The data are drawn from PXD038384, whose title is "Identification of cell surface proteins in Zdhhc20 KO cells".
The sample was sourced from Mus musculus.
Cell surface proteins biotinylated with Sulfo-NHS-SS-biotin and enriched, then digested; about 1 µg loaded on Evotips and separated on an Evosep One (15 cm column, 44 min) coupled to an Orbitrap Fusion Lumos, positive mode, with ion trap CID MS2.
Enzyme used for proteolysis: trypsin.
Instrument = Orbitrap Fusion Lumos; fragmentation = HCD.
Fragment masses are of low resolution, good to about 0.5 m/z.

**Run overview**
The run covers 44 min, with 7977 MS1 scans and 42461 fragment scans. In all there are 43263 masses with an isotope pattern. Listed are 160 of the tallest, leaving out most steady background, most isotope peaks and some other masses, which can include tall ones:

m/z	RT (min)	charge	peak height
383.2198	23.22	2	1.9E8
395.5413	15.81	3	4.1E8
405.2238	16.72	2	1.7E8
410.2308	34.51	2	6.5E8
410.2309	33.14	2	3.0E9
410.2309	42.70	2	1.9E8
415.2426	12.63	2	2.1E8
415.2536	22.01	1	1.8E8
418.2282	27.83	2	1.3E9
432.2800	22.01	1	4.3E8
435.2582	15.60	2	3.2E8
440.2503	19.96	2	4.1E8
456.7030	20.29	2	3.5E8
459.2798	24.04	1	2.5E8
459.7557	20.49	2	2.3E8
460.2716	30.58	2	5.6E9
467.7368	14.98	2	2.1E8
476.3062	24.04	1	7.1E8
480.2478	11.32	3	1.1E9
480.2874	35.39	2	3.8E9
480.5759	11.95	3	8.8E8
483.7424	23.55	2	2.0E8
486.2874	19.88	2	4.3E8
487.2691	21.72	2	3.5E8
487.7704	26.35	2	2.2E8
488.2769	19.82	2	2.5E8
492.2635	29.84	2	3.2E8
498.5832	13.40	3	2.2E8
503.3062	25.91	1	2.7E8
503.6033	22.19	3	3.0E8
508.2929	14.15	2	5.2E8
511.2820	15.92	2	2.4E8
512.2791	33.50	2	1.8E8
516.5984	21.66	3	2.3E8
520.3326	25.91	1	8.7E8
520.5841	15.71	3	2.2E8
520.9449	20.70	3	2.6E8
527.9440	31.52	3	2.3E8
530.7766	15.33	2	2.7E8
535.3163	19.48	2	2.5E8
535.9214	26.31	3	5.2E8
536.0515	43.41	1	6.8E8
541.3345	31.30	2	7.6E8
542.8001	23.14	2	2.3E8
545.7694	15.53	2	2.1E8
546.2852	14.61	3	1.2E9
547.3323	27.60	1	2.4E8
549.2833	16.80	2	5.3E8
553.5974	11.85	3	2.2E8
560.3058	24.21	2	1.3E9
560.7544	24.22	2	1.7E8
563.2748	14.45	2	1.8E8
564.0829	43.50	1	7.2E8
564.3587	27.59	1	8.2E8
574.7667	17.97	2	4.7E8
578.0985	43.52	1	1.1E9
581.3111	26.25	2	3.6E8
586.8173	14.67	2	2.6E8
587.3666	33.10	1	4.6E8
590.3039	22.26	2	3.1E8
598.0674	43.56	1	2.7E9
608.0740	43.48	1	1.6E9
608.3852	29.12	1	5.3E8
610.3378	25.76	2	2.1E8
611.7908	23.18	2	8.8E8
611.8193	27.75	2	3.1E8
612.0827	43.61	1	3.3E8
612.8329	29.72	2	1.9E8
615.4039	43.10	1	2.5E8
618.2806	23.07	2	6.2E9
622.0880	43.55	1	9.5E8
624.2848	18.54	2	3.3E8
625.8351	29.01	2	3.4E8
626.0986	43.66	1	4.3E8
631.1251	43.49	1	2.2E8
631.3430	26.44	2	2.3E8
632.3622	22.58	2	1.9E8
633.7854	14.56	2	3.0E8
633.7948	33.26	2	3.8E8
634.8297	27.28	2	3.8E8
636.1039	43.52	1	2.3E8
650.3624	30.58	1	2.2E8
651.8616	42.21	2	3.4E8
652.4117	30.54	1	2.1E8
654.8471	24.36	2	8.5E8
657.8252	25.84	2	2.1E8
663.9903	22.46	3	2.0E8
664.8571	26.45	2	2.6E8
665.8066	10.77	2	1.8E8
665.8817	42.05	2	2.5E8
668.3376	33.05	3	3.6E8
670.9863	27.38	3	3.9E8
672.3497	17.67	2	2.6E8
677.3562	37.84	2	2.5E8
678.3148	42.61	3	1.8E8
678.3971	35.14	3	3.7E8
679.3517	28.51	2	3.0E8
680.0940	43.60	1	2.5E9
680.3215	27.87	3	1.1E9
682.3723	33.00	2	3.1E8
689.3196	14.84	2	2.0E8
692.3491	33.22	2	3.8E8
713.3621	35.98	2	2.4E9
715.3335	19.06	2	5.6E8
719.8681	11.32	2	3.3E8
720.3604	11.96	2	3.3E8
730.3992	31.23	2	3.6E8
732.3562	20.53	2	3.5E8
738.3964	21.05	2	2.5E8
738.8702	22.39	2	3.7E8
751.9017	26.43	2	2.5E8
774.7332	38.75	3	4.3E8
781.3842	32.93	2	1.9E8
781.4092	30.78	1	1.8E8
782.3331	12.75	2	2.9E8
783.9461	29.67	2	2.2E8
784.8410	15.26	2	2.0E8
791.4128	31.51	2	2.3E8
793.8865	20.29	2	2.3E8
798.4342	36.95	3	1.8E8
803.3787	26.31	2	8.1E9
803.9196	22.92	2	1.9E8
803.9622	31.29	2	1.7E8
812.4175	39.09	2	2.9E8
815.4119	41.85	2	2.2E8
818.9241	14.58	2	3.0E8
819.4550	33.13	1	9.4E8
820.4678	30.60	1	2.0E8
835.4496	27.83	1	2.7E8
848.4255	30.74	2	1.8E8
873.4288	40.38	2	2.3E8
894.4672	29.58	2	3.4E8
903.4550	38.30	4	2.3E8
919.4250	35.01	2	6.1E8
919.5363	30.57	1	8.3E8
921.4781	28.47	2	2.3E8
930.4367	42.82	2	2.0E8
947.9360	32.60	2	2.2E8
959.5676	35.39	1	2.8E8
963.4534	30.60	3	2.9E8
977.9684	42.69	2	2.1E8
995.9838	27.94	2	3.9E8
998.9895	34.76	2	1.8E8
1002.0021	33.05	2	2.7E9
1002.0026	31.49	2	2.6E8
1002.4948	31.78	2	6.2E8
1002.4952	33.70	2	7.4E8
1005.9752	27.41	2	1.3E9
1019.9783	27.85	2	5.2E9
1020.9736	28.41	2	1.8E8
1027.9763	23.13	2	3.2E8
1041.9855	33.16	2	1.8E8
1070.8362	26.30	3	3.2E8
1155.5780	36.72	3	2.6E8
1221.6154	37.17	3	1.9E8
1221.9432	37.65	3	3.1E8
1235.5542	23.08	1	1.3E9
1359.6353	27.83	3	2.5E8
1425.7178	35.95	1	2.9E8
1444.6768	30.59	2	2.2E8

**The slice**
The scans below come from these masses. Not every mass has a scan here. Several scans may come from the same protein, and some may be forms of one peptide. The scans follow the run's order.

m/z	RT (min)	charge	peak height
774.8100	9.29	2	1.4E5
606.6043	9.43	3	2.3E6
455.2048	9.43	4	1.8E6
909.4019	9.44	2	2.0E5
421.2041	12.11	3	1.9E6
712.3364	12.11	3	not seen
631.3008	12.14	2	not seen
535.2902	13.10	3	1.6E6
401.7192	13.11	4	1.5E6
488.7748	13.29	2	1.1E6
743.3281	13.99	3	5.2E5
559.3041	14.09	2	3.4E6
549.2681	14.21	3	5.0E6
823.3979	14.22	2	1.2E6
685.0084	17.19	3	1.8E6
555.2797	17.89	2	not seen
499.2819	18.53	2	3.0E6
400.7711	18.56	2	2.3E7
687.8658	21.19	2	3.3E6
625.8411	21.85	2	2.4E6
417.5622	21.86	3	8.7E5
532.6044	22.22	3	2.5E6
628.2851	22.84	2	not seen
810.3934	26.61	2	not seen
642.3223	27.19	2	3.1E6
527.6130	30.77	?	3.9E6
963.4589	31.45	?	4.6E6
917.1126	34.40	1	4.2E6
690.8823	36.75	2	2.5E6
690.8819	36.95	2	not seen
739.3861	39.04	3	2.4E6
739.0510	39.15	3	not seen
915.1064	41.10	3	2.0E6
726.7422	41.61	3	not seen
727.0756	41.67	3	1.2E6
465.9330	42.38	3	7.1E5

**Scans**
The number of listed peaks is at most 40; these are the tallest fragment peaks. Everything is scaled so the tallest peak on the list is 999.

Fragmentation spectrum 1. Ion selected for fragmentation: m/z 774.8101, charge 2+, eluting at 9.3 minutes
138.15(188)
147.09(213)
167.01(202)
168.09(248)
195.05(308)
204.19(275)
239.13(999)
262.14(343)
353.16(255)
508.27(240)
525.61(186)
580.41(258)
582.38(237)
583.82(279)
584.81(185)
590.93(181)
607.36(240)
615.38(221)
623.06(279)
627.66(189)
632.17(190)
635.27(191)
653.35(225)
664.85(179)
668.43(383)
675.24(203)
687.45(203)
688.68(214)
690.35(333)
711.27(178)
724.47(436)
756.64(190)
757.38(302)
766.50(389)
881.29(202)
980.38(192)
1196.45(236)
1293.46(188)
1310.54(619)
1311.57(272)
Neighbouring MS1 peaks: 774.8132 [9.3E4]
Fragment assignments: 147.09 y1, 262.14 y2, 508.27 y4, 881.29 y7, 980.38 y8, 1196.45 y10, 1310.54 y11, 724.47 y12(2+), 239.13 b2, 353.16 b3, 668.43 b6, 1293.46 y11-17, 1311.57 y11 isotope
Sequence: THNSEVEEDDMDK - firm, 99%
Protein: Protein jagged-1 (Jag1, Q9QXX0)

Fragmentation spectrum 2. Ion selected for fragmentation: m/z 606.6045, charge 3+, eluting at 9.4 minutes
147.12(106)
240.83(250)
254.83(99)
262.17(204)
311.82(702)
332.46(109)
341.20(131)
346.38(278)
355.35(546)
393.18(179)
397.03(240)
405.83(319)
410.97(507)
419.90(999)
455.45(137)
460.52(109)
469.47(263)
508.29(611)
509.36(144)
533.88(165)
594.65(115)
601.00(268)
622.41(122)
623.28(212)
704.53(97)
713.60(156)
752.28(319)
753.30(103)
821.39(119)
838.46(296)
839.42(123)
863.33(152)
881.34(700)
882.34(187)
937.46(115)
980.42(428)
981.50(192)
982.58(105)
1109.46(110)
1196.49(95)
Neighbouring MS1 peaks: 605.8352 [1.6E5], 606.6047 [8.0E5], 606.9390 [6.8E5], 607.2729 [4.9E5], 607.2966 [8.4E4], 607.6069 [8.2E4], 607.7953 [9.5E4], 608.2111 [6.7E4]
Compared with scan 1, this peptide measures about 269.19 Da heavier. Shared peaks include scan 1's y1, y2, y7, y8 and y10. Shifted by that mass: that scan's b3 to 622.41 (b5 here), b6 to 937.46 (b8 here).
Fragment assignments: 147.12 y1, 262.17 y2, 393.18 y3, 623.28 y5, 752.28 y6, 881.34 y7, 980.42 y8, 1109.46 y9, 1196.49 y10, 622.41 b5, 311.82 b5(2+), 355.35 b6(2+), 838.46 b7, 419.90 b7(2+), 937.46 b8, 469.47 b8(2+), 533.88 b9(2+), 713.60 b12(2+), 863.33 y7-18, 821.39 b7-17, 410.97 b7-18(2+), 704.53 b12-18(2+), 254.83 b4(2+) or y4(2+), 508.29 b4 or y4, 601.00 prec-18(3+), 753.30 y6 isotope, 839.42 b7 isotope, 882.34 y7 isotope, 981.50 y8 isotope
Sequence: IRTHNSEVEEDDMDK - firm, 99%
Protein: Protein jagged-1 (Jag1, Q9QXX0)

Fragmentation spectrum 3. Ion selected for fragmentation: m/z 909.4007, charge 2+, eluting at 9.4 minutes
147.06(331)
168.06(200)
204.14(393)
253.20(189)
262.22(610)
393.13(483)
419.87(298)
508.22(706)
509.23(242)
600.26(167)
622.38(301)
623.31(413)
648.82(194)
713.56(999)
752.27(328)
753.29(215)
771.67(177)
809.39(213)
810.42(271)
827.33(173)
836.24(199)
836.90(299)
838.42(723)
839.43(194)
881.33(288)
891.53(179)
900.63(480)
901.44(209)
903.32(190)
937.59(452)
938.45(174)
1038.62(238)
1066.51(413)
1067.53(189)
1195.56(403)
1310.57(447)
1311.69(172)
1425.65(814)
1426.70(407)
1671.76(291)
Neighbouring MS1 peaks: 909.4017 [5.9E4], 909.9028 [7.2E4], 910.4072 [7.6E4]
The same neutral mass as scan 2, in a different charge state and at about the same time. Shared peaks include that scan's b8, b12(2+), y1, y2, y3, y5, y6 and y7.
Fragment assignments: 147.06 y1, 262.22 y2, 393.13 y3, 508.22 y4, 623.31 y5, 752.27 y6, 881.33 y7, 622.38 b5, 838.42 b7, 419.87 b7(2+), 937.59 b8, 1066.51 b9, 1195.56 b10, 1425.65 b12, 713.56 b12(2+), 1671.76 b14, 253.20 b2-17, 827.33 b14-18(2+), 810.42 a7, 1038.62 a9, 1310.57 y11 or b11, 900.63 prec-18(2+), 509.23 y4 isotope, 839.43 b7 isotope, 938.45 b8 isotope, 1067.53 b9 isotope, 1426.70 b12 isotope
Sequence: IRTHNSEVEEDDMDK - firm, 99%
Protein: Protein jagged-1 (Jag1, Q9QXX0)

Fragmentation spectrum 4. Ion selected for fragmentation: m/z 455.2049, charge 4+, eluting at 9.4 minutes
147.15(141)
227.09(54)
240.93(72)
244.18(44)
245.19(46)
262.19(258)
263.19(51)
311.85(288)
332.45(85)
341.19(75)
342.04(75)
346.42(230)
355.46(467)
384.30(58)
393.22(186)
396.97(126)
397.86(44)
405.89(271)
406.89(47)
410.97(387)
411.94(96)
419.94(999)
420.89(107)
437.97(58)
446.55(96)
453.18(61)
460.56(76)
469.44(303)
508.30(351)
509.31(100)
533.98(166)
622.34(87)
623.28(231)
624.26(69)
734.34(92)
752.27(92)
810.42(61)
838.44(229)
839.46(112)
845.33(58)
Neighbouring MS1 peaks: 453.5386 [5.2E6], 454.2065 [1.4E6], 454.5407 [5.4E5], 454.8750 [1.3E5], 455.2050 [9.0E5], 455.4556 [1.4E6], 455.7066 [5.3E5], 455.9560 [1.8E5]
Same neutral mass as scan 2, at another charge and at about the same time. Recurring here: that scan's b7(2+), b8(2+), b9(2+), y1, y2, y3, y5 and y6.
Fragment assignments: 147.15 y1, 262.19 y2, 393.22 y3, 623.28 y5, 752.27 y6, 622.34 b5, 311.85 b5(2+), 355.46 b6(2+), 838.44 b7, 419.94 b7(2+), 469.44 b8(2+), 533.98 b9(2+), 244.18 y2-18, 245.19 y2-17, 734.34 y6-18, 410.97 b7-18(2+), 508.30 b4 or y4, 624.26 y5 isotope, 839.46 b7 isotope
Sequence: IRTHNSEVEEDDMDK - firm, 99%
Protein: Protein jagged-1 (Jag1, Q9QXX0)

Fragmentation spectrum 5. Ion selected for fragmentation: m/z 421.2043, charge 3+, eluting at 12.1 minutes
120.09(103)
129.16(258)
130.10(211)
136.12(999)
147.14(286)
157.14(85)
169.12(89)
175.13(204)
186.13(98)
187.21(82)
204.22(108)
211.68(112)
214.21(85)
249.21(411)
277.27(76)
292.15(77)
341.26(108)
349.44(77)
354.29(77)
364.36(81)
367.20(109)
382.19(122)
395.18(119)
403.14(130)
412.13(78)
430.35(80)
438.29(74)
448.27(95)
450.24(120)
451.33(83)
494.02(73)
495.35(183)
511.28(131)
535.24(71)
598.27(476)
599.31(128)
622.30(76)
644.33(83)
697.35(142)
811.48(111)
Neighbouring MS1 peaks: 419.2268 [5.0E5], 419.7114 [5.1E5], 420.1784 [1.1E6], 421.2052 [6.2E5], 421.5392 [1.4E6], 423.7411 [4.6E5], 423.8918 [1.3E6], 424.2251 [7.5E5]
Fragment assignments: 147.14 y1, 204.22 y2, 341.26 y3, 438.29 y4, 495.35 y5, 598.27 y6, 697.35 y7, 349.44 y7(2+), 811.48 y8, 367.20 y11(3+), 277.27 b2, 364.36 b3, 129.16 y1-18, 186.13 y2-18, 249.21 a2, 136.12 Imm-Y, 599.31 y6 isotope
Sequence: YISSNVCGPHGK - firm, 99%
Protein: Protein jagged-1 (Jag1, Q9QXX0)

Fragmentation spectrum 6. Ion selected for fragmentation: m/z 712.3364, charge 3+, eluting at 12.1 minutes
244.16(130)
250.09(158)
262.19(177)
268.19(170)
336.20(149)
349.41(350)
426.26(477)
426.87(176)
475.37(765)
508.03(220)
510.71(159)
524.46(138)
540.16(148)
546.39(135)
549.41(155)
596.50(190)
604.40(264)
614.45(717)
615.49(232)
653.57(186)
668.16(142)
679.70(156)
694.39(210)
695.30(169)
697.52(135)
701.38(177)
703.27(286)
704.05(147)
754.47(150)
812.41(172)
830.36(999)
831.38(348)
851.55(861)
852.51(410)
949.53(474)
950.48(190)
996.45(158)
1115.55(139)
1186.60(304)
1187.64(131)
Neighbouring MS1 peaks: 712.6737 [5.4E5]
Fragment assignments: 614.45 y5, 852.51 y7, 949.53 y8, 475.37 y8(2+), 510.71 y9(2+), 653.57 y12(2+), 701.38 b6, 830.36 b7, 508.03 b9(2+), 1115.55 b10, 1186.60 b11, 697.52 y6-98, 349.41 y6-98(2+), 754.47 y7-98, 851.55 y8-98, 426.26 y8-98(2+), 604.40 y12-98(2+), 812.41 b7-18, 996.45 b9-18, 549.41 b10-18(2+), 679.70 prec-98(3+), 615.49 y5 isotope, 831.38 b7 isotope, 950.48 y8 isotope, 1187.64 b11 isotope
Sequence: KENEEAEPSTAPGT[Phospho]PTLRK - tentative, 60%; else KENEEAEPSTAPGTPT[Phospho]LRK - speculative, 5%
Protein: ATP-binding cassette sub-family C member 4 (Abcc4, E9Q236), if the peptide is right

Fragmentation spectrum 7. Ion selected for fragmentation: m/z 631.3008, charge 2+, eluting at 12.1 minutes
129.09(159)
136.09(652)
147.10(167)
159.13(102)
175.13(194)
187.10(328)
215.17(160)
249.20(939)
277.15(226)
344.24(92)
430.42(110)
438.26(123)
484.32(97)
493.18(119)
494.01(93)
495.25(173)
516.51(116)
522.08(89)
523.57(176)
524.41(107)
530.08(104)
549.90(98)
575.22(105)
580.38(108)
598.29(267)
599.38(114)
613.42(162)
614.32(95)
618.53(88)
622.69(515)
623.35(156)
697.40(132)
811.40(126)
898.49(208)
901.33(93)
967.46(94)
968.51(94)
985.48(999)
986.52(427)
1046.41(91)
The same neutral mass as scan 5, in a different charge state and at about the same time. The peaks in common include scan 5's b2, y1, y4, y5, y6, y7 and y8.
Fragment assignments: 147.10 y1, 438.26 y4, 495.25 y5, 598.29 y6, 697.40 y7, 811.40 y8, 898.49 y9, 985.48 y10, 493.18 y10(2+), 549.90 y11(2+), 277.15 b2, 129.09 y1-18, 187.10 y2-17, 967.46 y10-18, 249.20 a2, 622.69 prec-18(2+), 599.38 y6 isotope, 986.52 y10 isotope
Sequence: YISSNVCGPHGK - firm, 99%
Protein: Protein jagged-1 (Jag1, Q9QXX0)

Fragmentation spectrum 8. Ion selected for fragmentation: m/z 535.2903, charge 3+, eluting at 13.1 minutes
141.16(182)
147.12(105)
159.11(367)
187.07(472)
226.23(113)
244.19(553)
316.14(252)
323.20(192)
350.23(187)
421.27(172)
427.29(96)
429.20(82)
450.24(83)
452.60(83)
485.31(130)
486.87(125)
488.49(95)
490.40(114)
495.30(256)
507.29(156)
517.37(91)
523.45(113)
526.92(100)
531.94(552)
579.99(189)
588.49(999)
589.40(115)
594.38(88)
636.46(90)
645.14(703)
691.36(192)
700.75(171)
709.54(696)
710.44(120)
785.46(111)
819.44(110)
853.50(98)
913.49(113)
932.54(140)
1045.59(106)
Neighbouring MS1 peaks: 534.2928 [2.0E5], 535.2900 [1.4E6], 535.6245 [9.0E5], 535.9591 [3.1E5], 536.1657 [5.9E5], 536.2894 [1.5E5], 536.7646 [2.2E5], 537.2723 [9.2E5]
Fragment assignments: 147.12 y1, 244.19 y2, 495.30 y5, 594.38 y6, 691.36 y7, 819.44 y8, 488.49 y9(2+), 531.94 y10(2+), 588.49 y11(2+), 645.14 y12(2+), 709.54 y13(2+), 187.07 b2, 316.14 b3, 429.20 b4, 785.46 b7, 913.49 b8, 486.87 b14(3+), 226.23 y2-18, 421.27 y4-17, 1045.59 y10-17, 159.11 a2
Sequence: GEEILSRQPVGGHPK - firm, 99%
Protein: Intercellular adhesion molecule 1 (Icam1, P13597)

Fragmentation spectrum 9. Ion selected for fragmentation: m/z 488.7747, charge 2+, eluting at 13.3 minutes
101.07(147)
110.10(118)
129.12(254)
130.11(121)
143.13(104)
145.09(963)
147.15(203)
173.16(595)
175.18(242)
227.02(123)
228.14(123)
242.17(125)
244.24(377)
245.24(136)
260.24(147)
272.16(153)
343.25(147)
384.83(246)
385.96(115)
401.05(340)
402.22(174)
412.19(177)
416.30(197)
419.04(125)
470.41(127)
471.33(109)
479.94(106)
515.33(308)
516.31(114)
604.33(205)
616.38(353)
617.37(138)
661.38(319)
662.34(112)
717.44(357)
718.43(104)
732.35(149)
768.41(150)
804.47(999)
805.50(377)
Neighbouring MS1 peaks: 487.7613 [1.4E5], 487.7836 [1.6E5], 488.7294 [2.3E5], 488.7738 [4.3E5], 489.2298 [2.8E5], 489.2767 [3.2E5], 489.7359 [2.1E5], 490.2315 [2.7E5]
Fragment assignments: 175.18 y1, 402.22 y3, 515.33 y4, 616.38 y5, 717.44 y6, 804.47 y7, 173.16 b2, 260.24 b3, 242.17 b3-18, 343.25 b4-18, 145.09 a2, 479.94 prec-18(2+), 516.31 y4 isotope, 617.37 y5 isotope, 718.43 y6 isotope, 805.50 y7 isotope
Sequence: TASTTLQVR - firm, 99%
Protein: Receptor-type tyrosine-protein phosphatase beta (Ptprb, B2RU80)

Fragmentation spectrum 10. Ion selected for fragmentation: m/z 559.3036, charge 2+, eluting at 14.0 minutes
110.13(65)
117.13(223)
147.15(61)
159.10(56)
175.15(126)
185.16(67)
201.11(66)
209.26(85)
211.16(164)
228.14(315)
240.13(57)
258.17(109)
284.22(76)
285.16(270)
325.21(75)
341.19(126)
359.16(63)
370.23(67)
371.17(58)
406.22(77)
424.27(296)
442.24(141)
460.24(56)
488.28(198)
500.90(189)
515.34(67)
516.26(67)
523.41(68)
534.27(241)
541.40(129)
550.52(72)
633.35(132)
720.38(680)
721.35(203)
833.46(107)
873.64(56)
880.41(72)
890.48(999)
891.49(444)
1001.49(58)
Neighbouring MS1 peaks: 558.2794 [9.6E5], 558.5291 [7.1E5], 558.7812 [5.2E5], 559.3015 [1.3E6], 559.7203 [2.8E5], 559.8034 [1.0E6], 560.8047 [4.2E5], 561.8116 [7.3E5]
Fragment assignments: 175.15 y1, 534.27 y5, 633.35 y6, 720.38 y7, 833.46 y8, 890.48 y9, 228.14 b2, 285.16 b3, 516.26 y5-18, 1001.49 y10-17, 500.90 y10-18(2+), 211.16 b2-17, 370.23 a4, 550.52 prec-18(2+), 721.35 y7 isotope, 891.49 y9 isotope
Sequence: VQGISVSNSAR - firm, 98%
Protein: Receptor-type tyrosine-protein phosphatase beta (Ptprb, B2RU80)

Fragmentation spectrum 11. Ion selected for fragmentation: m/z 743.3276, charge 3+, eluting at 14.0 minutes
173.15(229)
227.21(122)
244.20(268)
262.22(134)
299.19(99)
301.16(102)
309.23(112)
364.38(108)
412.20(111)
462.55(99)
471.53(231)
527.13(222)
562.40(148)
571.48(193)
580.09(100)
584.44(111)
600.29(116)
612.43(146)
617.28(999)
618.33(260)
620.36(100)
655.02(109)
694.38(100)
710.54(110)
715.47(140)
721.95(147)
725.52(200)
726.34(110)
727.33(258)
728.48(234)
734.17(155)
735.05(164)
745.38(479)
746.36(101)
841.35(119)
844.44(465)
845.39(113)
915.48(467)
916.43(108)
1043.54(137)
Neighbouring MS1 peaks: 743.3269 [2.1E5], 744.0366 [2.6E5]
Fragment assignments: 262.22 y2, 617.28 y5, 309.23 y5(2+), 745.38 y6, 844.44 y7, 915.48 y8, 1043.54 y9, 694.38 y12(2+), 173.15 b2, 527.13 b6, 841.35 b9, 600.29 y5-17, 727.33 y6-18, 584.44 b12-18(2+), 244.20 b3 or y2-18, 618.33 y5 isotope, 746.36 y6 isotope, 845.39 y7 isotope, 916.43 y8 isotope
Sequence: DGAPEGQDAENTQAVQPEESR - firm, 99%
Protein: ATP-binding cassette sub-family C member 4 (Abcc4, E9Q236)

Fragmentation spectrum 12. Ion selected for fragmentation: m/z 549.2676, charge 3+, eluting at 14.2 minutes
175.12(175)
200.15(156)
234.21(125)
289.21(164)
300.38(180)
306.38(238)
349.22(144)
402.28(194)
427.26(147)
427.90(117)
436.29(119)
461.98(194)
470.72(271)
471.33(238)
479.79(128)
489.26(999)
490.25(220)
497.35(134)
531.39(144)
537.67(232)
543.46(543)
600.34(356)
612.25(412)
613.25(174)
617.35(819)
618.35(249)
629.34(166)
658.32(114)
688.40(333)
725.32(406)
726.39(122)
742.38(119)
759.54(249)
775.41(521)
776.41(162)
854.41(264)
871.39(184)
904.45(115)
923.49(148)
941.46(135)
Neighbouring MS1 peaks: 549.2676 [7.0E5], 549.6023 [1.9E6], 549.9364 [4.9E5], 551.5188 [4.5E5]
Fragment assignments: 175.12 y1, 289.21 y2, 402.28 y3, 489.26 y4, 617.35 y5, 688.40 y6, 775.41 y7, 904.45 y8, 759.54 y13(2+), 629.34 b5, 742.38 b6, 871.39 b7, 436.29 b7(2+), 479.79 b8(2+), 600.34 y5-17, 612.25 b5-17, 725.32 b6-17, 854.41 b7-17, 427.26 b7-18(2+), 470.72 b8-18(2+), 543.46 prec-18(3+), 490.25 y4 isotope, 613.25 b5-17 isotope, 618.35 y5 isotope, 726.39 b6-17 isotope, 776.41 y7 isotope
Sequence: QDNRDLESAQSLNR - firm, 99%
Protein: Protein jagged-1 (Jag1, Q9QXX0)

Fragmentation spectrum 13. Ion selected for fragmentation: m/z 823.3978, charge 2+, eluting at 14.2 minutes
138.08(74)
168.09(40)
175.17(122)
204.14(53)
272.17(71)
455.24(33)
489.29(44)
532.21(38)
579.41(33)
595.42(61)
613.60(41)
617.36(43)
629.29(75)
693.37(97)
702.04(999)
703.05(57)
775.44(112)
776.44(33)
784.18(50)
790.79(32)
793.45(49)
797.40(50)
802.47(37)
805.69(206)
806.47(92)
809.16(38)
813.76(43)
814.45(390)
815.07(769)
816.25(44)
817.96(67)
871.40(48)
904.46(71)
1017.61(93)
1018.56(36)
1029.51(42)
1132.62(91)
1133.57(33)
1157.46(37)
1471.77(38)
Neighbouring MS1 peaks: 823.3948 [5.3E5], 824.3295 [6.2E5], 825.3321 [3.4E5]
Same neutral mass as scan 12, in a different charge state and at about the same time. Recurring here: scan 12's b5, b7, y1, y4, y5, y7 and y8.
Fragment assignments: 175.17 y1, 489.29 y4, 617.36 y5, 775.44 y7, 904.46 y8, 1017.61 y9, 1132.62 y10, 702.04 y12(2+), 629.29 b5, 871.40 b7, 1029.51 b9, 1157.46 b10, 579.41 b10(2+), 1471.77 b13, 272.17 y2-17, 814.45 prec-18(2+), 776.44 y7 isotope, 1018.56 y9 isotope, 1133.57 y10 isotope
Sequence: QDNRDLESAQSLNR - firm, 99%
Protein: Protein jagged-1 (Jag1, Q9QXX0)

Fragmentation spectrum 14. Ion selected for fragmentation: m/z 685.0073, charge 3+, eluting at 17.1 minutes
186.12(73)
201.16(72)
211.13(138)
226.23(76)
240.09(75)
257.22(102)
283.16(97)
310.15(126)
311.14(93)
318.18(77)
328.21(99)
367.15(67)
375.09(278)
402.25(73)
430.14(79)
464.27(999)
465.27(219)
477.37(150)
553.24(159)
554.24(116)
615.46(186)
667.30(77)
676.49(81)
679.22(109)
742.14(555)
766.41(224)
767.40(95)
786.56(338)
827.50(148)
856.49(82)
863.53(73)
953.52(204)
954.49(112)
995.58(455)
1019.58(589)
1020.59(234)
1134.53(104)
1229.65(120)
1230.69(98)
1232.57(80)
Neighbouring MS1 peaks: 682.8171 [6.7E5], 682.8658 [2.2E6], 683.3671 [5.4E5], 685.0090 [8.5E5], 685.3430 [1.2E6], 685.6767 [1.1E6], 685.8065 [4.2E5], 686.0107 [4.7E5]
Fragment assignments: 310.15 y2, 367.15 y3, 464.27 y4, 1229.65 y12, 615.46 y12(2+), 742.14 y15(2+), 186.12 b2, 257.22 b3, 328.21 b4, 240.09 b3-17, 553.24 b6-18, 786.56 b17-18(2+), 679.22 prec-18(3+), 465.27 y4 isotope, 1230.69 y12 isotope
Sequence: QGAAQDPGVPGVRPSGDPGYK - firm, 99%
Protein: Interleukin-4 receptor subunit alpha (Il4r, P16382)

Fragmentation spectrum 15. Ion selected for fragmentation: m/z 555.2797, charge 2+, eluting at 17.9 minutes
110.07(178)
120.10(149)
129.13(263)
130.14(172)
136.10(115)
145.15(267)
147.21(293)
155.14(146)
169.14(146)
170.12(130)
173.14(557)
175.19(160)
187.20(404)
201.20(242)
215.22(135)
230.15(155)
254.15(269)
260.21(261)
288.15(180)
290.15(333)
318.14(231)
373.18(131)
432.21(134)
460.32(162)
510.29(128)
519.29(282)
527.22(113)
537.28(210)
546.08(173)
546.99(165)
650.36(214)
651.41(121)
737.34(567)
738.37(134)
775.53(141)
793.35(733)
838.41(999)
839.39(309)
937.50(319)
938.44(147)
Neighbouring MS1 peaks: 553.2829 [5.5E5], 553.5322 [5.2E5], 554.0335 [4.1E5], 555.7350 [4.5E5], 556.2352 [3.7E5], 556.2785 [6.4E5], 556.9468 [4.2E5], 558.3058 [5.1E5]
Fragment assignments: 147.21 y1, 260.21 y2, 432.21 y4, 519.29 y5, 650.36 y6, 737.34 y7, 838.41 y8, 937.50 y9, 173.14 b2, 373.18 b4, 460.32 b5, 129.13 y1-18, 155.14 b2-18, 254.15 b3-18, 145.15 a2, 651.41 y6 isotope, 738.37 y7 isotope, 839.39 y8 isotope, 938.44 y9 isotope
Sequence: ATVTSMSGDLK - firm, 99%
Protein: Receptor-type tyrosine-protein phosphatase beta (Ptprb, B2RU80)

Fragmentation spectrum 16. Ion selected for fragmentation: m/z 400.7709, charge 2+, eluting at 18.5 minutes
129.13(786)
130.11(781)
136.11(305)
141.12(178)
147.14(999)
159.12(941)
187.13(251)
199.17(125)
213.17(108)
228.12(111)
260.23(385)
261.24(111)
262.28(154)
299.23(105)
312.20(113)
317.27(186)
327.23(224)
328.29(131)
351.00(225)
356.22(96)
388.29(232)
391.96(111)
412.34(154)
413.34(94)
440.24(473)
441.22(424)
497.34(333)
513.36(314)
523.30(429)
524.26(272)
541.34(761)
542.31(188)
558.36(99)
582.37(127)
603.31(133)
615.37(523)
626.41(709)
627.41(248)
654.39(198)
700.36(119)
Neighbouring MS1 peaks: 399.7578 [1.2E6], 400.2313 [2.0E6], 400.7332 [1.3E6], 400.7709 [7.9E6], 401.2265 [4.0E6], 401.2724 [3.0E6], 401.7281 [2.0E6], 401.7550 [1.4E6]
Fragment assignments: 147.14 y1, 260.23 y2, 388.29 y3, 228.12 b2, 356.22 b3, 541.34 b5, 654.39 b6, 129.13 y1-18, 523.30 b5-18, 391.96 prec-18(2+), 542.31 b5 isotope
Sequence: KVQGKLK - good, 85%; else RGILTLK - speculative, 10%
Protein: Myomegalin (Pde4dip, Q80YT7)

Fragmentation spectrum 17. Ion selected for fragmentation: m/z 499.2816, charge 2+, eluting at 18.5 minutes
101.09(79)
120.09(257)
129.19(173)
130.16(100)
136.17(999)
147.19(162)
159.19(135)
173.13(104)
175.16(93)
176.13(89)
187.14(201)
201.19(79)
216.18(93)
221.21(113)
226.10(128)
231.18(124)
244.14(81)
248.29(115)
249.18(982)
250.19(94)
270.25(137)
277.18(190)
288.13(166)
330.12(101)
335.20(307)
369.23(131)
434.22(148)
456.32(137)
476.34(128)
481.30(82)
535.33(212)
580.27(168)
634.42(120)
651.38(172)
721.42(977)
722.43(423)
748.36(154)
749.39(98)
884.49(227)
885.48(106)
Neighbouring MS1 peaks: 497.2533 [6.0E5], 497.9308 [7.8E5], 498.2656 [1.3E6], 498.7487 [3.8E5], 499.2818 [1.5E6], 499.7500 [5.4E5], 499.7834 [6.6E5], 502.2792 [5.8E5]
Fragment assignments: 147.19 y1, 248.29 y2, 335.20 y3, 434.22 y4, 535.33 y5, 634.42 y6, 721.42 y7, 884.49 y8, 277.18 b2, 129.19 y1-18, 231.18 y2-17, 249.18 a2, 136.17 Imm-Y, 722.43 y7 isotope, 885.48 y8 isotope
Sequence: LYSVTVSTK - firm, 99%
Protein: Receptor-type tyrosine-protein phosphatase beta (Ptprb, B2RU80)

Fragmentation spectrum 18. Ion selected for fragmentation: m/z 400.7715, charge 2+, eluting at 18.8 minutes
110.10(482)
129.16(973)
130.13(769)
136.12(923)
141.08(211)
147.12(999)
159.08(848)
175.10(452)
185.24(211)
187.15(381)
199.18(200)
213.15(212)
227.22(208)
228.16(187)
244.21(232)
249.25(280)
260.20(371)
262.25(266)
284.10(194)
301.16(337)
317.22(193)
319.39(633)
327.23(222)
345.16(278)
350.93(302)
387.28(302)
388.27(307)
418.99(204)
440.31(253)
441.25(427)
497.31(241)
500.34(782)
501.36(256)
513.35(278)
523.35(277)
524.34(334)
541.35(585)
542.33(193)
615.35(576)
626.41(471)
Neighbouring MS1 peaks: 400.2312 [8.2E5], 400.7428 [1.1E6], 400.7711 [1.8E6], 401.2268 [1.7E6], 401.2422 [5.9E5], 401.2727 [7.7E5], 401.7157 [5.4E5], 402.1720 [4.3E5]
Same precursor as scan 16 and at about the same time. The peaks in common include that scan's b5, y1, y2 and y3.
Fragment assignments: 147.12 y1, 260.20 y2, 388.27 y3, 541.35 b5, 129.16 y1-18, 523.35 b5-18, 542.33 b5 isotope
Sequence: KVQGKLK - tentative, 60%; else RGILTLK - speculative, 15%
Protein: Myomegalin (Pde4dip, Q80YT7), if the peptide is right

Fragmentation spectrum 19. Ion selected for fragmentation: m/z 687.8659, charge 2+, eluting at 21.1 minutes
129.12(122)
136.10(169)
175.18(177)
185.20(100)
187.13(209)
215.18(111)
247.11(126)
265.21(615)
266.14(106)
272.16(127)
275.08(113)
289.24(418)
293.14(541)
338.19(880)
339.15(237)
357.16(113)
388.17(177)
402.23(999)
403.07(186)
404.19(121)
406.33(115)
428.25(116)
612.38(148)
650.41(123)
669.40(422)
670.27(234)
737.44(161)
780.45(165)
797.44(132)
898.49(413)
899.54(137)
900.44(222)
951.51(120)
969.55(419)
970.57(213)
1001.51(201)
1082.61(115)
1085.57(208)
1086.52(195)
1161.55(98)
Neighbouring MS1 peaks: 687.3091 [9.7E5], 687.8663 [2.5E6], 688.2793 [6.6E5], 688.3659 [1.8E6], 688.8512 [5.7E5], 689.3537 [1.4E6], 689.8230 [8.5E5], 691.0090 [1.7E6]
Fragment assignments: 402.23 y4, 612.38 y6, 669.40 y7, 797.44 y8, 898.49 y9, 969.55 y10, 1082.61 y11, 293.14 b2, 406.33 b3, 129.12 y1-18, 780.45 y8-17, 951.51 y10-18, 275.08 b2-18, 388.17 b3-18, 265.21 a2, 136.10 Imm-Y, 403.07 y4 isotope, 670.27 y7 isotope, 899.54 y9 isotope, 970.57 y10 isotope
Sequence: EYIATQGPLPGTK - firm, 99%
Protein: Receptor-type tyrosine-protein phosphatase beta (Ptprb, B2RU80)

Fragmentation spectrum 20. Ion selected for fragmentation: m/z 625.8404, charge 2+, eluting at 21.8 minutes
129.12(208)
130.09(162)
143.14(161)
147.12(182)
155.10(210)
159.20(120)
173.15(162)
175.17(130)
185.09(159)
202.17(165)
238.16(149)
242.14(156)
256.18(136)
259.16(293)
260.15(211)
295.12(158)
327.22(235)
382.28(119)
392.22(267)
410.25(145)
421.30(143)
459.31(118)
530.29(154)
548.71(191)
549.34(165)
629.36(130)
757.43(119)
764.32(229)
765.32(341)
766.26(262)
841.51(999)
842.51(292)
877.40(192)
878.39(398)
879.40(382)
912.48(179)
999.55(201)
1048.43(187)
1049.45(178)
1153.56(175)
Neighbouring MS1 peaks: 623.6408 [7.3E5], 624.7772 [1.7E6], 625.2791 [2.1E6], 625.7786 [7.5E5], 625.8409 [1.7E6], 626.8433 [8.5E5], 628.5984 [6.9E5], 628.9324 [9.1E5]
Fragment assignments: 147.12 y1, 459.31 y4, 530.29 y5, 629.36 y6, 841.51 y8, 421.30 y8(2+), 912.48 y9, 999.55 y10, 1153.56 y12, 155.10 b2, 410.25 b5, 129.12 y1-18, 242.14 y2-18, 392.22 b5-18, 382.28 a5, 842.51 y8 isotope
Sequence: PGPSAPDVAAQLK - firm, 99%
Protein: E3 ubiquitin-protein ligase UBR5 (Ubr5, Q80TP3)

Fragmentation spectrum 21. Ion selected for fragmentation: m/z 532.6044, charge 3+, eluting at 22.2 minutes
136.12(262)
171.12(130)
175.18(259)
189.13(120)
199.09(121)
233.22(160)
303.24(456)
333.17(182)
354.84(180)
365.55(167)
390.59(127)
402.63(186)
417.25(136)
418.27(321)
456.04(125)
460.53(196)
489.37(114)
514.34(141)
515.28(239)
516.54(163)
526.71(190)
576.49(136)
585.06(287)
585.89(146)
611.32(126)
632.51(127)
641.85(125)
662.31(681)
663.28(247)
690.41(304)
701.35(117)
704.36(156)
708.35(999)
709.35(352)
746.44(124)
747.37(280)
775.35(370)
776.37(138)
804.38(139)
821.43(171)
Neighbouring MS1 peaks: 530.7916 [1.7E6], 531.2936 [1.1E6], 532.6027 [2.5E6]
Fragment assignments: 175.18 y1, 333.17 y3, 611.32 y5, 708.35 y6, 354.84 y6(2+), 821.43 y7, 662.31 b5, 775.35 b6, 632.51 b10(2+), 804.38 y7-17, 526.71 prec-18(3+), 136.12 Imm-Y, 709.35 y6 isotope, 776.37 b6 isotope
Sequence: NRYNNILPYDASR - firm, 99%
Protein: Receptor-type tyrosine-protein phosphatase beta (Ptprb, B2RU80)

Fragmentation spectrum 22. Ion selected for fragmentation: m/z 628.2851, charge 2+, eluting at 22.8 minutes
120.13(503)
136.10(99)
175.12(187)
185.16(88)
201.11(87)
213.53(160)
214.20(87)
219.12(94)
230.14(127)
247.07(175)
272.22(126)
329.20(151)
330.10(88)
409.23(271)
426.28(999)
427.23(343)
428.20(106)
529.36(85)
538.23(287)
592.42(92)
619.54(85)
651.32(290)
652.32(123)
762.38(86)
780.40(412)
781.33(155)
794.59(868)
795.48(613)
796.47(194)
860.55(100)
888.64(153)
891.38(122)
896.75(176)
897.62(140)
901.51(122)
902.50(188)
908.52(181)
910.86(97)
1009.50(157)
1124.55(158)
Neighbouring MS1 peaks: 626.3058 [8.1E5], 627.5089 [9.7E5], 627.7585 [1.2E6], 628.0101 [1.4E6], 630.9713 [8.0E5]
Fragment assignments: 175.12 y1, 409.23 y3, 538.23 y4, 651.32 y5, 780.40 y6, 908.52 y7, 1009.50 y8, 1124.55 y9, 247.07 b2, 762.38 y6-18, 891.38 y7-17, 219.12 a2, 619.54 prec-18(2+), 120.13 Imm-F, 652.32 y5 isotope, 781.33 y6 isotope
Sequence: MDTQEIEFSR - firm, 99%
Protein: Receptor-type tyrosine-protein phosphatase beta (Ptprb, B2RU80)

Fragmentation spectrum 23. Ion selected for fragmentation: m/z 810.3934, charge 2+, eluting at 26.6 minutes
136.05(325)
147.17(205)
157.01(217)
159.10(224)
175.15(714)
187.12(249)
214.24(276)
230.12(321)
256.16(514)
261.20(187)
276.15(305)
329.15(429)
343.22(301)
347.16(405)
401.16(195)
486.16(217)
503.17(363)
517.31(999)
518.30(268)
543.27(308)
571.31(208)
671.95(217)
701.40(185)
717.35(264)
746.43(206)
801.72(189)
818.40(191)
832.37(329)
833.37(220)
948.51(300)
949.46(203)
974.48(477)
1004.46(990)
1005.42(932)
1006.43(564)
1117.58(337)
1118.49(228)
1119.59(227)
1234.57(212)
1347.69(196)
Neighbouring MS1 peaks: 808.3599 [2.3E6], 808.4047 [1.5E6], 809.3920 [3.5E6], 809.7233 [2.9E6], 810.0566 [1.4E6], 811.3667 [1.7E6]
Fragment assignments: none
Sequence: no peptide assigned

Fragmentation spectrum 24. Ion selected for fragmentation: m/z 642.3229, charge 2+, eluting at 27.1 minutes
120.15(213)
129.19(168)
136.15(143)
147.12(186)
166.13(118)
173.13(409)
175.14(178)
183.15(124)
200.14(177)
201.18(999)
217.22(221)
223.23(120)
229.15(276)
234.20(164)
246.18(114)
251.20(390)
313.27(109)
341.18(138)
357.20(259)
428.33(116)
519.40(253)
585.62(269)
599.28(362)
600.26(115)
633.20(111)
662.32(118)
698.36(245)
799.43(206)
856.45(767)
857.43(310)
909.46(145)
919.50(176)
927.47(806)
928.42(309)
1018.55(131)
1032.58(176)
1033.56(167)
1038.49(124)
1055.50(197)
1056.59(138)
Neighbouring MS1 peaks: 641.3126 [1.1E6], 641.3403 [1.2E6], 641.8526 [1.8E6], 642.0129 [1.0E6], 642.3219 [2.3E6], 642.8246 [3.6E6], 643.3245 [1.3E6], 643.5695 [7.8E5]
Fragment assignments: 175.14 y1, 599.28 y4, 698.36 y5, 799.43 y6, 856.45 y7, 927.47 y8, 1055.50 y9, 229.15 b2, 357.20 b3, 428.33 b4, 909.46 y8-18, 1038.49 y9-17, 519.40 y9-18(2+), 201.18 a2, 633.20 prec-18(2+), 120.15 Imm-F, 136.15 Imm-Y, 600.26 y4 isotope, 857.43 y7 isotope, 928.42 y8 isotope, 1056.59 y9 isotope
Sequence: DLQAGTVYNFR - firm, 99%
Protein: Receptor-type tyrosine-protein phosphatase beta (Ptprb, B2RU80)

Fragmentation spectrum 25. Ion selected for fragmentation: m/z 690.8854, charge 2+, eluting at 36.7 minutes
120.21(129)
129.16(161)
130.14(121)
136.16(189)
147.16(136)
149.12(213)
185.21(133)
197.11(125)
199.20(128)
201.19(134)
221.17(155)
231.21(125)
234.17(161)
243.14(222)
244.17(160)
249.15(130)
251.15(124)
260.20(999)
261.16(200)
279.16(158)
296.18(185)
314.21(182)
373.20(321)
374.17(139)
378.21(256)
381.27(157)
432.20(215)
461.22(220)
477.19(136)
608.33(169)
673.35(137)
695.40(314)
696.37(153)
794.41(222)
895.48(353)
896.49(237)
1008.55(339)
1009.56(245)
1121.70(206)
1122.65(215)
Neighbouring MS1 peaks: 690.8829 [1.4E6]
Fragment assignments: 147.16 y1, 234.17 y2, 381.27 y3, 608.33 y6, 695.40 y7, 794.41 y8, 895.48 y9, 1008.55 y10, 1121.70 y11, 260.20 b2, 373.20 b3, 129.16 y1-18, 477.19 y4-17, 243.14 b2-17, 120.21 Imm-F, 696.37 y7 isotope, 896.49 y9 isotope, 1009.56 y10 isotope
Sequence: MQILTVSGGLFSK - good, 90%
Protein: Receptor-type tyrosine-protein phosphatase beta (Ptprb, B2RU80)

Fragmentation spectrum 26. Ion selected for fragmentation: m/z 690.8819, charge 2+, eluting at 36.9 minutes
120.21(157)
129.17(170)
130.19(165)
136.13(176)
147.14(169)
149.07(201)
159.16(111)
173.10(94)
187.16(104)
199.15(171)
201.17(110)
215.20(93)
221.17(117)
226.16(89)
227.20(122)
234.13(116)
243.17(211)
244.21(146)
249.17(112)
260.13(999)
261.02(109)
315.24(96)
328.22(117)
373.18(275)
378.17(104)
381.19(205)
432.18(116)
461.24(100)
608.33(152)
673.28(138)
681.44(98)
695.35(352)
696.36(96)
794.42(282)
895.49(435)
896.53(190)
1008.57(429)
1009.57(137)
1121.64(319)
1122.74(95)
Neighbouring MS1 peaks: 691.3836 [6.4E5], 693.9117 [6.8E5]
Same precursor as scan 25 and at about the same time. The peaks in common include that scan's y2, y3, y6, y7, y8, y9, y10 and y11.
Fragment assignments: 147.14 y1, 234.13 y2, 381.19 y3, 608.33 y6, 695.35 y7, 794.42 y8, 895.49 y9, 1008.57 y10, 1121.64 y11, 260.13 b2, 373.18 b3, 129.17 y1-18, 243.17 b2-17, 120.21 Imm-F, 696.36 y7 isotope, 896.53 y9 isotope, 1009.57 y10 isotope, 1122.74 y11 isotope
Sequence: MQILTVSGGLFSK - firm, 99%
Protein: Receptor-type tyrosine-protein phosphatase beta (Ptprb, B2RU80)

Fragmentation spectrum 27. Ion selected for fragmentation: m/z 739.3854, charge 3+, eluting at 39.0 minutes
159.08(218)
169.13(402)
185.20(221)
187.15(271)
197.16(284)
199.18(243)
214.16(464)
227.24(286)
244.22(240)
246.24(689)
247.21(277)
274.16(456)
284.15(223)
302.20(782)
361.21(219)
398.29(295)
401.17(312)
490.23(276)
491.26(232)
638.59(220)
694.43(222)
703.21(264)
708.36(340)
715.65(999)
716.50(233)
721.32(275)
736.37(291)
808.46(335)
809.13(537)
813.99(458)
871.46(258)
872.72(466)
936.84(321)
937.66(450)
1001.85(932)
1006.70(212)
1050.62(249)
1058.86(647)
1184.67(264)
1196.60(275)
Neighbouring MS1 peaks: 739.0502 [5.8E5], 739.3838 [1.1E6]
Fragment assignments: 246.24 y2, 361.21 y3, 490.23 y4, 736.37 y6, 715.65 y12(2+), 808.46 y13(2+), 872.72 y14(2+), 936.84 y15(2+), 1001.85 y16(2+), 1058.86 y17(2+), 214.16 b2, 813.99 b13(2+), 197.16 b2-17, 159.08 Imm-W
Sequence: VNEEQWPLREVVFVEDVK picked at isotope +1 - firm, 99%
Protein: E3 ubiquitin-protein ligase UBR5 (Ubr5, Q80TP3)

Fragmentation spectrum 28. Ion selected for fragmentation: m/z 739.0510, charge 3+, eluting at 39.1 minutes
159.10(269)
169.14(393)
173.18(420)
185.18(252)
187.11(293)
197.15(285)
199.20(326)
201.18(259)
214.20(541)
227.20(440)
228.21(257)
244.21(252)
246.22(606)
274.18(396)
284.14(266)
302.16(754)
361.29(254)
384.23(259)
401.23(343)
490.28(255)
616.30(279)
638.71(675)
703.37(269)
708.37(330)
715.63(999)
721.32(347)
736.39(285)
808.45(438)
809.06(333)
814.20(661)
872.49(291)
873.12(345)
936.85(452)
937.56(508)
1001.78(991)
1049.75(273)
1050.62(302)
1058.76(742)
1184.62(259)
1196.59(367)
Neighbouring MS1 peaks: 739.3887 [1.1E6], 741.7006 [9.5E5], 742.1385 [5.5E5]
Fragment assignments: 246.22 y2, 361.29 y3, 490.28 y4, 736.39 y6, 715.63 y12(2+), 808.45 y13(2+), 872.49 y14(2+), 936.85 y15(2+), 1001.78 y16(2+), 1058.76 y17(2+), 214.20 b2, 814.20 b13(2+), 1049.75 y17-18(2+), 197.15 b2-17, 159.10 Imm-W
Sequence: VNEEQWPLREVVFVEDVK - firm, 99%
Protein: E3 ubiquitin-protein ligase UBR5 (Ubr5, Q80TP3)

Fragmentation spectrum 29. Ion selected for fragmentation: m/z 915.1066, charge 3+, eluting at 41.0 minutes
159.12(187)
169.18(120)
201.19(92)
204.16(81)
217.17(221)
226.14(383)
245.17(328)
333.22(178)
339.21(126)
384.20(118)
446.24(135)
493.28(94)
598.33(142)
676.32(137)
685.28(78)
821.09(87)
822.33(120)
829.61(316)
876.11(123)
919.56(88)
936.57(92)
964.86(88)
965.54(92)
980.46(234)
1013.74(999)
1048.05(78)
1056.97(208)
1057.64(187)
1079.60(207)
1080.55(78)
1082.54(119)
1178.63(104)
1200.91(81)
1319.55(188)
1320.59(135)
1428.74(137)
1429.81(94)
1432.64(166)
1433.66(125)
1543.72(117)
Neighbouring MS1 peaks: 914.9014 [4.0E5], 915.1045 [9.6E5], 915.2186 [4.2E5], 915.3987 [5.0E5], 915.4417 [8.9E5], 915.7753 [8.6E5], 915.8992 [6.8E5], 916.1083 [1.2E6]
Fragment assignments: 980.46 y8, 1079.60 y9, 1178.63 y10, 1428.74 y12, 1543.72 y13, 936.57 y17(2+), 964.86 y18(2+), 1013.74 y19(2+), 676.32 y19(3+), 1056.97 y20(2+), 1200.91 y22(2+), 245.17 b2, 1048.05 y20-18(2+), 217.17 a2, 822.33 y6 or y14(2+), 159.12 Imm-W, 1080.55 y9 isotope, 1429.81 y12 isotope
Sequence: LMVTWSPGGGDVDSYVVSAFRQDEK - good, 90%
Protein: Receptor-type tyrosine-protein phosphatase beta (Ptprb, B2RU80)

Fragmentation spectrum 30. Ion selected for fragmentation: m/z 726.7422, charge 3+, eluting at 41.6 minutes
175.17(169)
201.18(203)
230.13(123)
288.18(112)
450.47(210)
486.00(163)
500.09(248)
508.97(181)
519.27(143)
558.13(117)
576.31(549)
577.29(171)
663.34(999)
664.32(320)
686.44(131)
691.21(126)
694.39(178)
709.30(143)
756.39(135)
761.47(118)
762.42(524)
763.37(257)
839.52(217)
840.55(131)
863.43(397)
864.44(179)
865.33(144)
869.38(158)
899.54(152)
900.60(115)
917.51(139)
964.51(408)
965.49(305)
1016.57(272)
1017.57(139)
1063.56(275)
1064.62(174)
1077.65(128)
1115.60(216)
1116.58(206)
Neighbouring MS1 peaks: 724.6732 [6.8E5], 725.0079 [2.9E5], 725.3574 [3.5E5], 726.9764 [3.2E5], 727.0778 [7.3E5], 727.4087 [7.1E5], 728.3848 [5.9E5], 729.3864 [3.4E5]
Fragment assignments: 175.17 y1, 519.27 y5, 576.31 y6, 663.34 y7, 762.42 y8, 863.43 y9, 964.51 y10, 1063.56 y11, 756.39 y15(2+), 917.51 b9, 1016.57 b10, 508.97 b10(2+), 1115.60 b11, 709.30 b14(2+), 899.54 b9-18, 577.29 y6 isotope, 664.32 y7 isotope, 763.37 y8 isotope, 864.44 y9 isotope, 965.49 y10 isotope, 1017.57 b10 isotope, 1064.62 y11 isotope
Sequence: ALKPGSLYSVVVTTVSGGISSR - firm, 99%
Protein: Receptor-type tyrosine-protein phosphatase beta (Ptprb, B2RU80)

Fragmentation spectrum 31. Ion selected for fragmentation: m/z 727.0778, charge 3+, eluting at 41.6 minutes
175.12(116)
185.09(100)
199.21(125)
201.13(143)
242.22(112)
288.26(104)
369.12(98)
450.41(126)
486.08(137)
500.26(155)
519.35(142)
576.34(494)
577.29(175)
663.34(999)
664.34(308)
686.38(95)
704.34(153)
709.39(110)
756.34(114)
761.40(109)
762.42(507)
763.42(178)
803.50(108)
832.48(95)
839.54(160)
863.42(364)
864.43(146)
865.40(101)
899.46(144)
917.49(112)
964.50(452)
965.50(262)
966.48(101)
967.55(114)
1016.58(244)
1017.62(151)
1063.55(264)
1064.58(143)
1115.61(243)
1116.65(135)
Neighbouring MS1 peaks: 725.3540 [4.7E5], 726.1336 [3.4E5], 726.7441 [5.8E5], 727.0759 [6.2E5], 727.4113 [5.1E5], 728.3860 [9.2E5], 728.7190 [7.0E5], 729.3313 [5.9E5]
Fragment assignments: 175.12 y1, 519.35 y5, 576.34 y6, 663.34 y7, 762.42 y8, 863.42 y9, 964.50 y10, 1063.55 y11, 756.34 y15(2+), 185.09 b2, 917.49 b9, 1016.58 b10, 1115.61 b11, 709.39 b14(2+), 899.46 b9-18, 577.29 y6 isotope, 664.34 y7 isotope, 763.42 y8 isotope, 864.43 y9 isotope, 965.50 y10 isotope, 1017.62 b10 isotope, 1064.58 y11 isotope, 1116.65 b11 isotope
Sequence: ALKPGSLYSVVVTTVSGGISSR picked at isotope +1 - firm, 99%
Protein: Receptor-type tyrosine-protein phosphatase beta (Ptprb, B2RU80)

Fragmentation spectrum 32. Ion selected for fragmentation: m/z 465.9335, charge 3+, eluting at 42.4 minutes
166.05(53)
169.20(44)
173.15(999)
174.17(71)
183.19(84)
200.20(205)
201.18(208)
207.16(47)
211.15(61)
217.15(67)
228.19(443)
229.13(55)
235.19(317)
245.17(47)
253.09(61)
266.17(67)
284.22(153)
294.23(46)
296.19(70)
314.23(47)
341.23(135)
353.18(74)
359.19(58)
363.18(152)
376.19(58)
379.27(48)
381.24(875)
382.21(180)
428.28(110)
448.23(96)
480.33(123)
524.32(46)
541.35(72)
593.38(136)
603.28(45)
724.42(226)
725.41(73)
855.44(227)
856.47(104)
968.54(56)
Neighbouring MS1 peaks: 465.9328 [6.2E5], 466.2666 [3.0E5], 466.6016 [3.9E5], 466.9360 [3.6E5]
Fragment assignments: 284.22 y2, 381.24 y3, 480.33 y4, 593.38 y5, 724.42 y6, 855.44 y7, 968.54 y8, 201.18 b2, 314.23 b3, 541.35 b5, 266.17 y2-18, 183.19 b2-18, 296.19 b3-18, 524.32 b5-17, 173.15 a2, 363.18 y6(2+) or y3-18, 428.28 b4 or y7(2+), 382.21 y3 isotope, 725.41 y6 isotope, 856.47 y7 isotope
Sequence: SLLNIMMLVPHK - firm, 99%
Protein: Receptor-type tyrosine-protein phosphatase beta (Ptprb, B2RU80)

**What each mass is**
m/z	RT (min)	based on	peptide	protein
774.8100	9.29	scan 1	THNSEVEEDDMDK	Jag1
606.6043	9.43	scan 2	IRTHNSEVEEDDMDK	Jag1
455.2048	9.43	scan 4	IRTHNSEVEEDDMDK	Jag1
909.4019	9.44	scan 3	IRTHNSEVEEDDMDK	Jag1
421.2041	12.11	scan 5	YISSNVCGPHGK	Jag1
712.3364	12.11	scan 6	KENEEAEPSTAPGT[Phospho]PTLRK (uncertain)	Abcc4, if the peptide is right
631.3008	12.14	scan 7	YISSNVCGPHGK	Jag1
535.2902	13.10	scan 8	GEEILSRQPVGGHPK	Icam1
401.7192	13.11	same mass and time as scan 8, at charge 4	GEEILSRQPVGGHPK	Icam1
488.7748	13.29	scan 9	TASTTLQVR	Ptprb
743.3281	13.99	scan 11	DGAPEGQDAENTQAVQPEESR	Abcc4
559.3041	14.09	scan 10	VQGISVSNSAR	Ptprb
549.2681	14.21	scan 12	QDNRDLESAQSLNR	Jag1
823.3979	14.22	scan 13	QDNRDLESAQSLNR	Jag1
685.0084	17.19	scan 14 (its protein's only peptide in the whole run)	QGAAQDPGVPGVRPSGDPGYK	Il4r (rests on one peptide)
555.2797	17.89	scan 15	ATVTSMSGDLK	Ptprb
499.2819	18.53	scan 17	LYSVTVSTK	Ptprb
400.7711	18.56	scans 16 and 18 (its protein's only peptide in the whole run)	KVQGKLK	Pde4dip (rests on one peptide)
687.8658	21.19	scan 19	EYIATQGPLPGTK	Ptprb
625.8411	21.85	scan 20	PGPSAPDVAAQLK	Ubr5
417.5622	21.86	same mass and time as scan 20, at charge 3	PGPSAPDVAAQLK	Ubr5
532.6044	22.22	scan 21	NRYNNILPYDASR	Ptprb
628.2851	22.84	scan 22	MDTQEIEFSR	Ptprb
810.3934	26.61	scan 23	unlabelled	-
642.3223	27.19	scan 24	DLQAGTVYNFR	Ptprb
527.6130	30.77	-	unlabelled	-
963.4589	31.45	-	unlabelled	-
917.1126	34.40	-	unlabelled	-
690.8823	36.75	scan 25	MQILTVSGGLFSK	Ptprb
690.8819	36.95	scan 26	MQILTVSGGLFSK	Ptprb
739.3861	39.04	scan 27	VNEEQWPLREVVFVEDVK picked at isotope +1	Ubr5
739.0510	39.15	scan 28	VNEEQWPLREVVFVEDVK	Ubr5
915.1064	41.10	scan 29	LMVTWSPGGGDVDSYVVSAFRQDEK	Ptprb
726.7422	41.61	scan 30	ALKPGSLYSVVVTTVSGGISSR	Ptprb
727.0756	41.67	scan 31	ALKPGSLYSVVVTTVSGGISSR picked at isotope +1	Ptprb
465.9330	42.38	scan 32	SLLNIMMLVPHK	Ptprb

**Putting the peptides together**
- Scans 1, 2, 3, 4, 5, 7, 12 and 13: 4 peptides of Protein jagged-1 (Jag1, Q9QXX0). These scans cover residues 593-604, 1149-1163 and 1200-1213 of its 1218 residues.
- Scans 9, 10, 15, 17, 19, 21, 22, 24, 25, 26, 29, 30, 31 and 32: 12 peptides of Receptor-type tyrosine-protein phosphatase beta (Ptprb, B2RU80). These scans cover residues 84-94, 124-132, 534-544, 613-634, 735-745, 796-804, 925-949, 1064-1076, 1393-1402, 1409-1420, 1732-1744 and 1772-1784 of its 1998 residues.
- Scans 20, 27 and 28: 2 peptides of E3 ubiquitin-protein ligase UBR5 (Ubr5, Q80TP3). These scans cover residues 640-657 and 2131-2143 of its 2792 residues.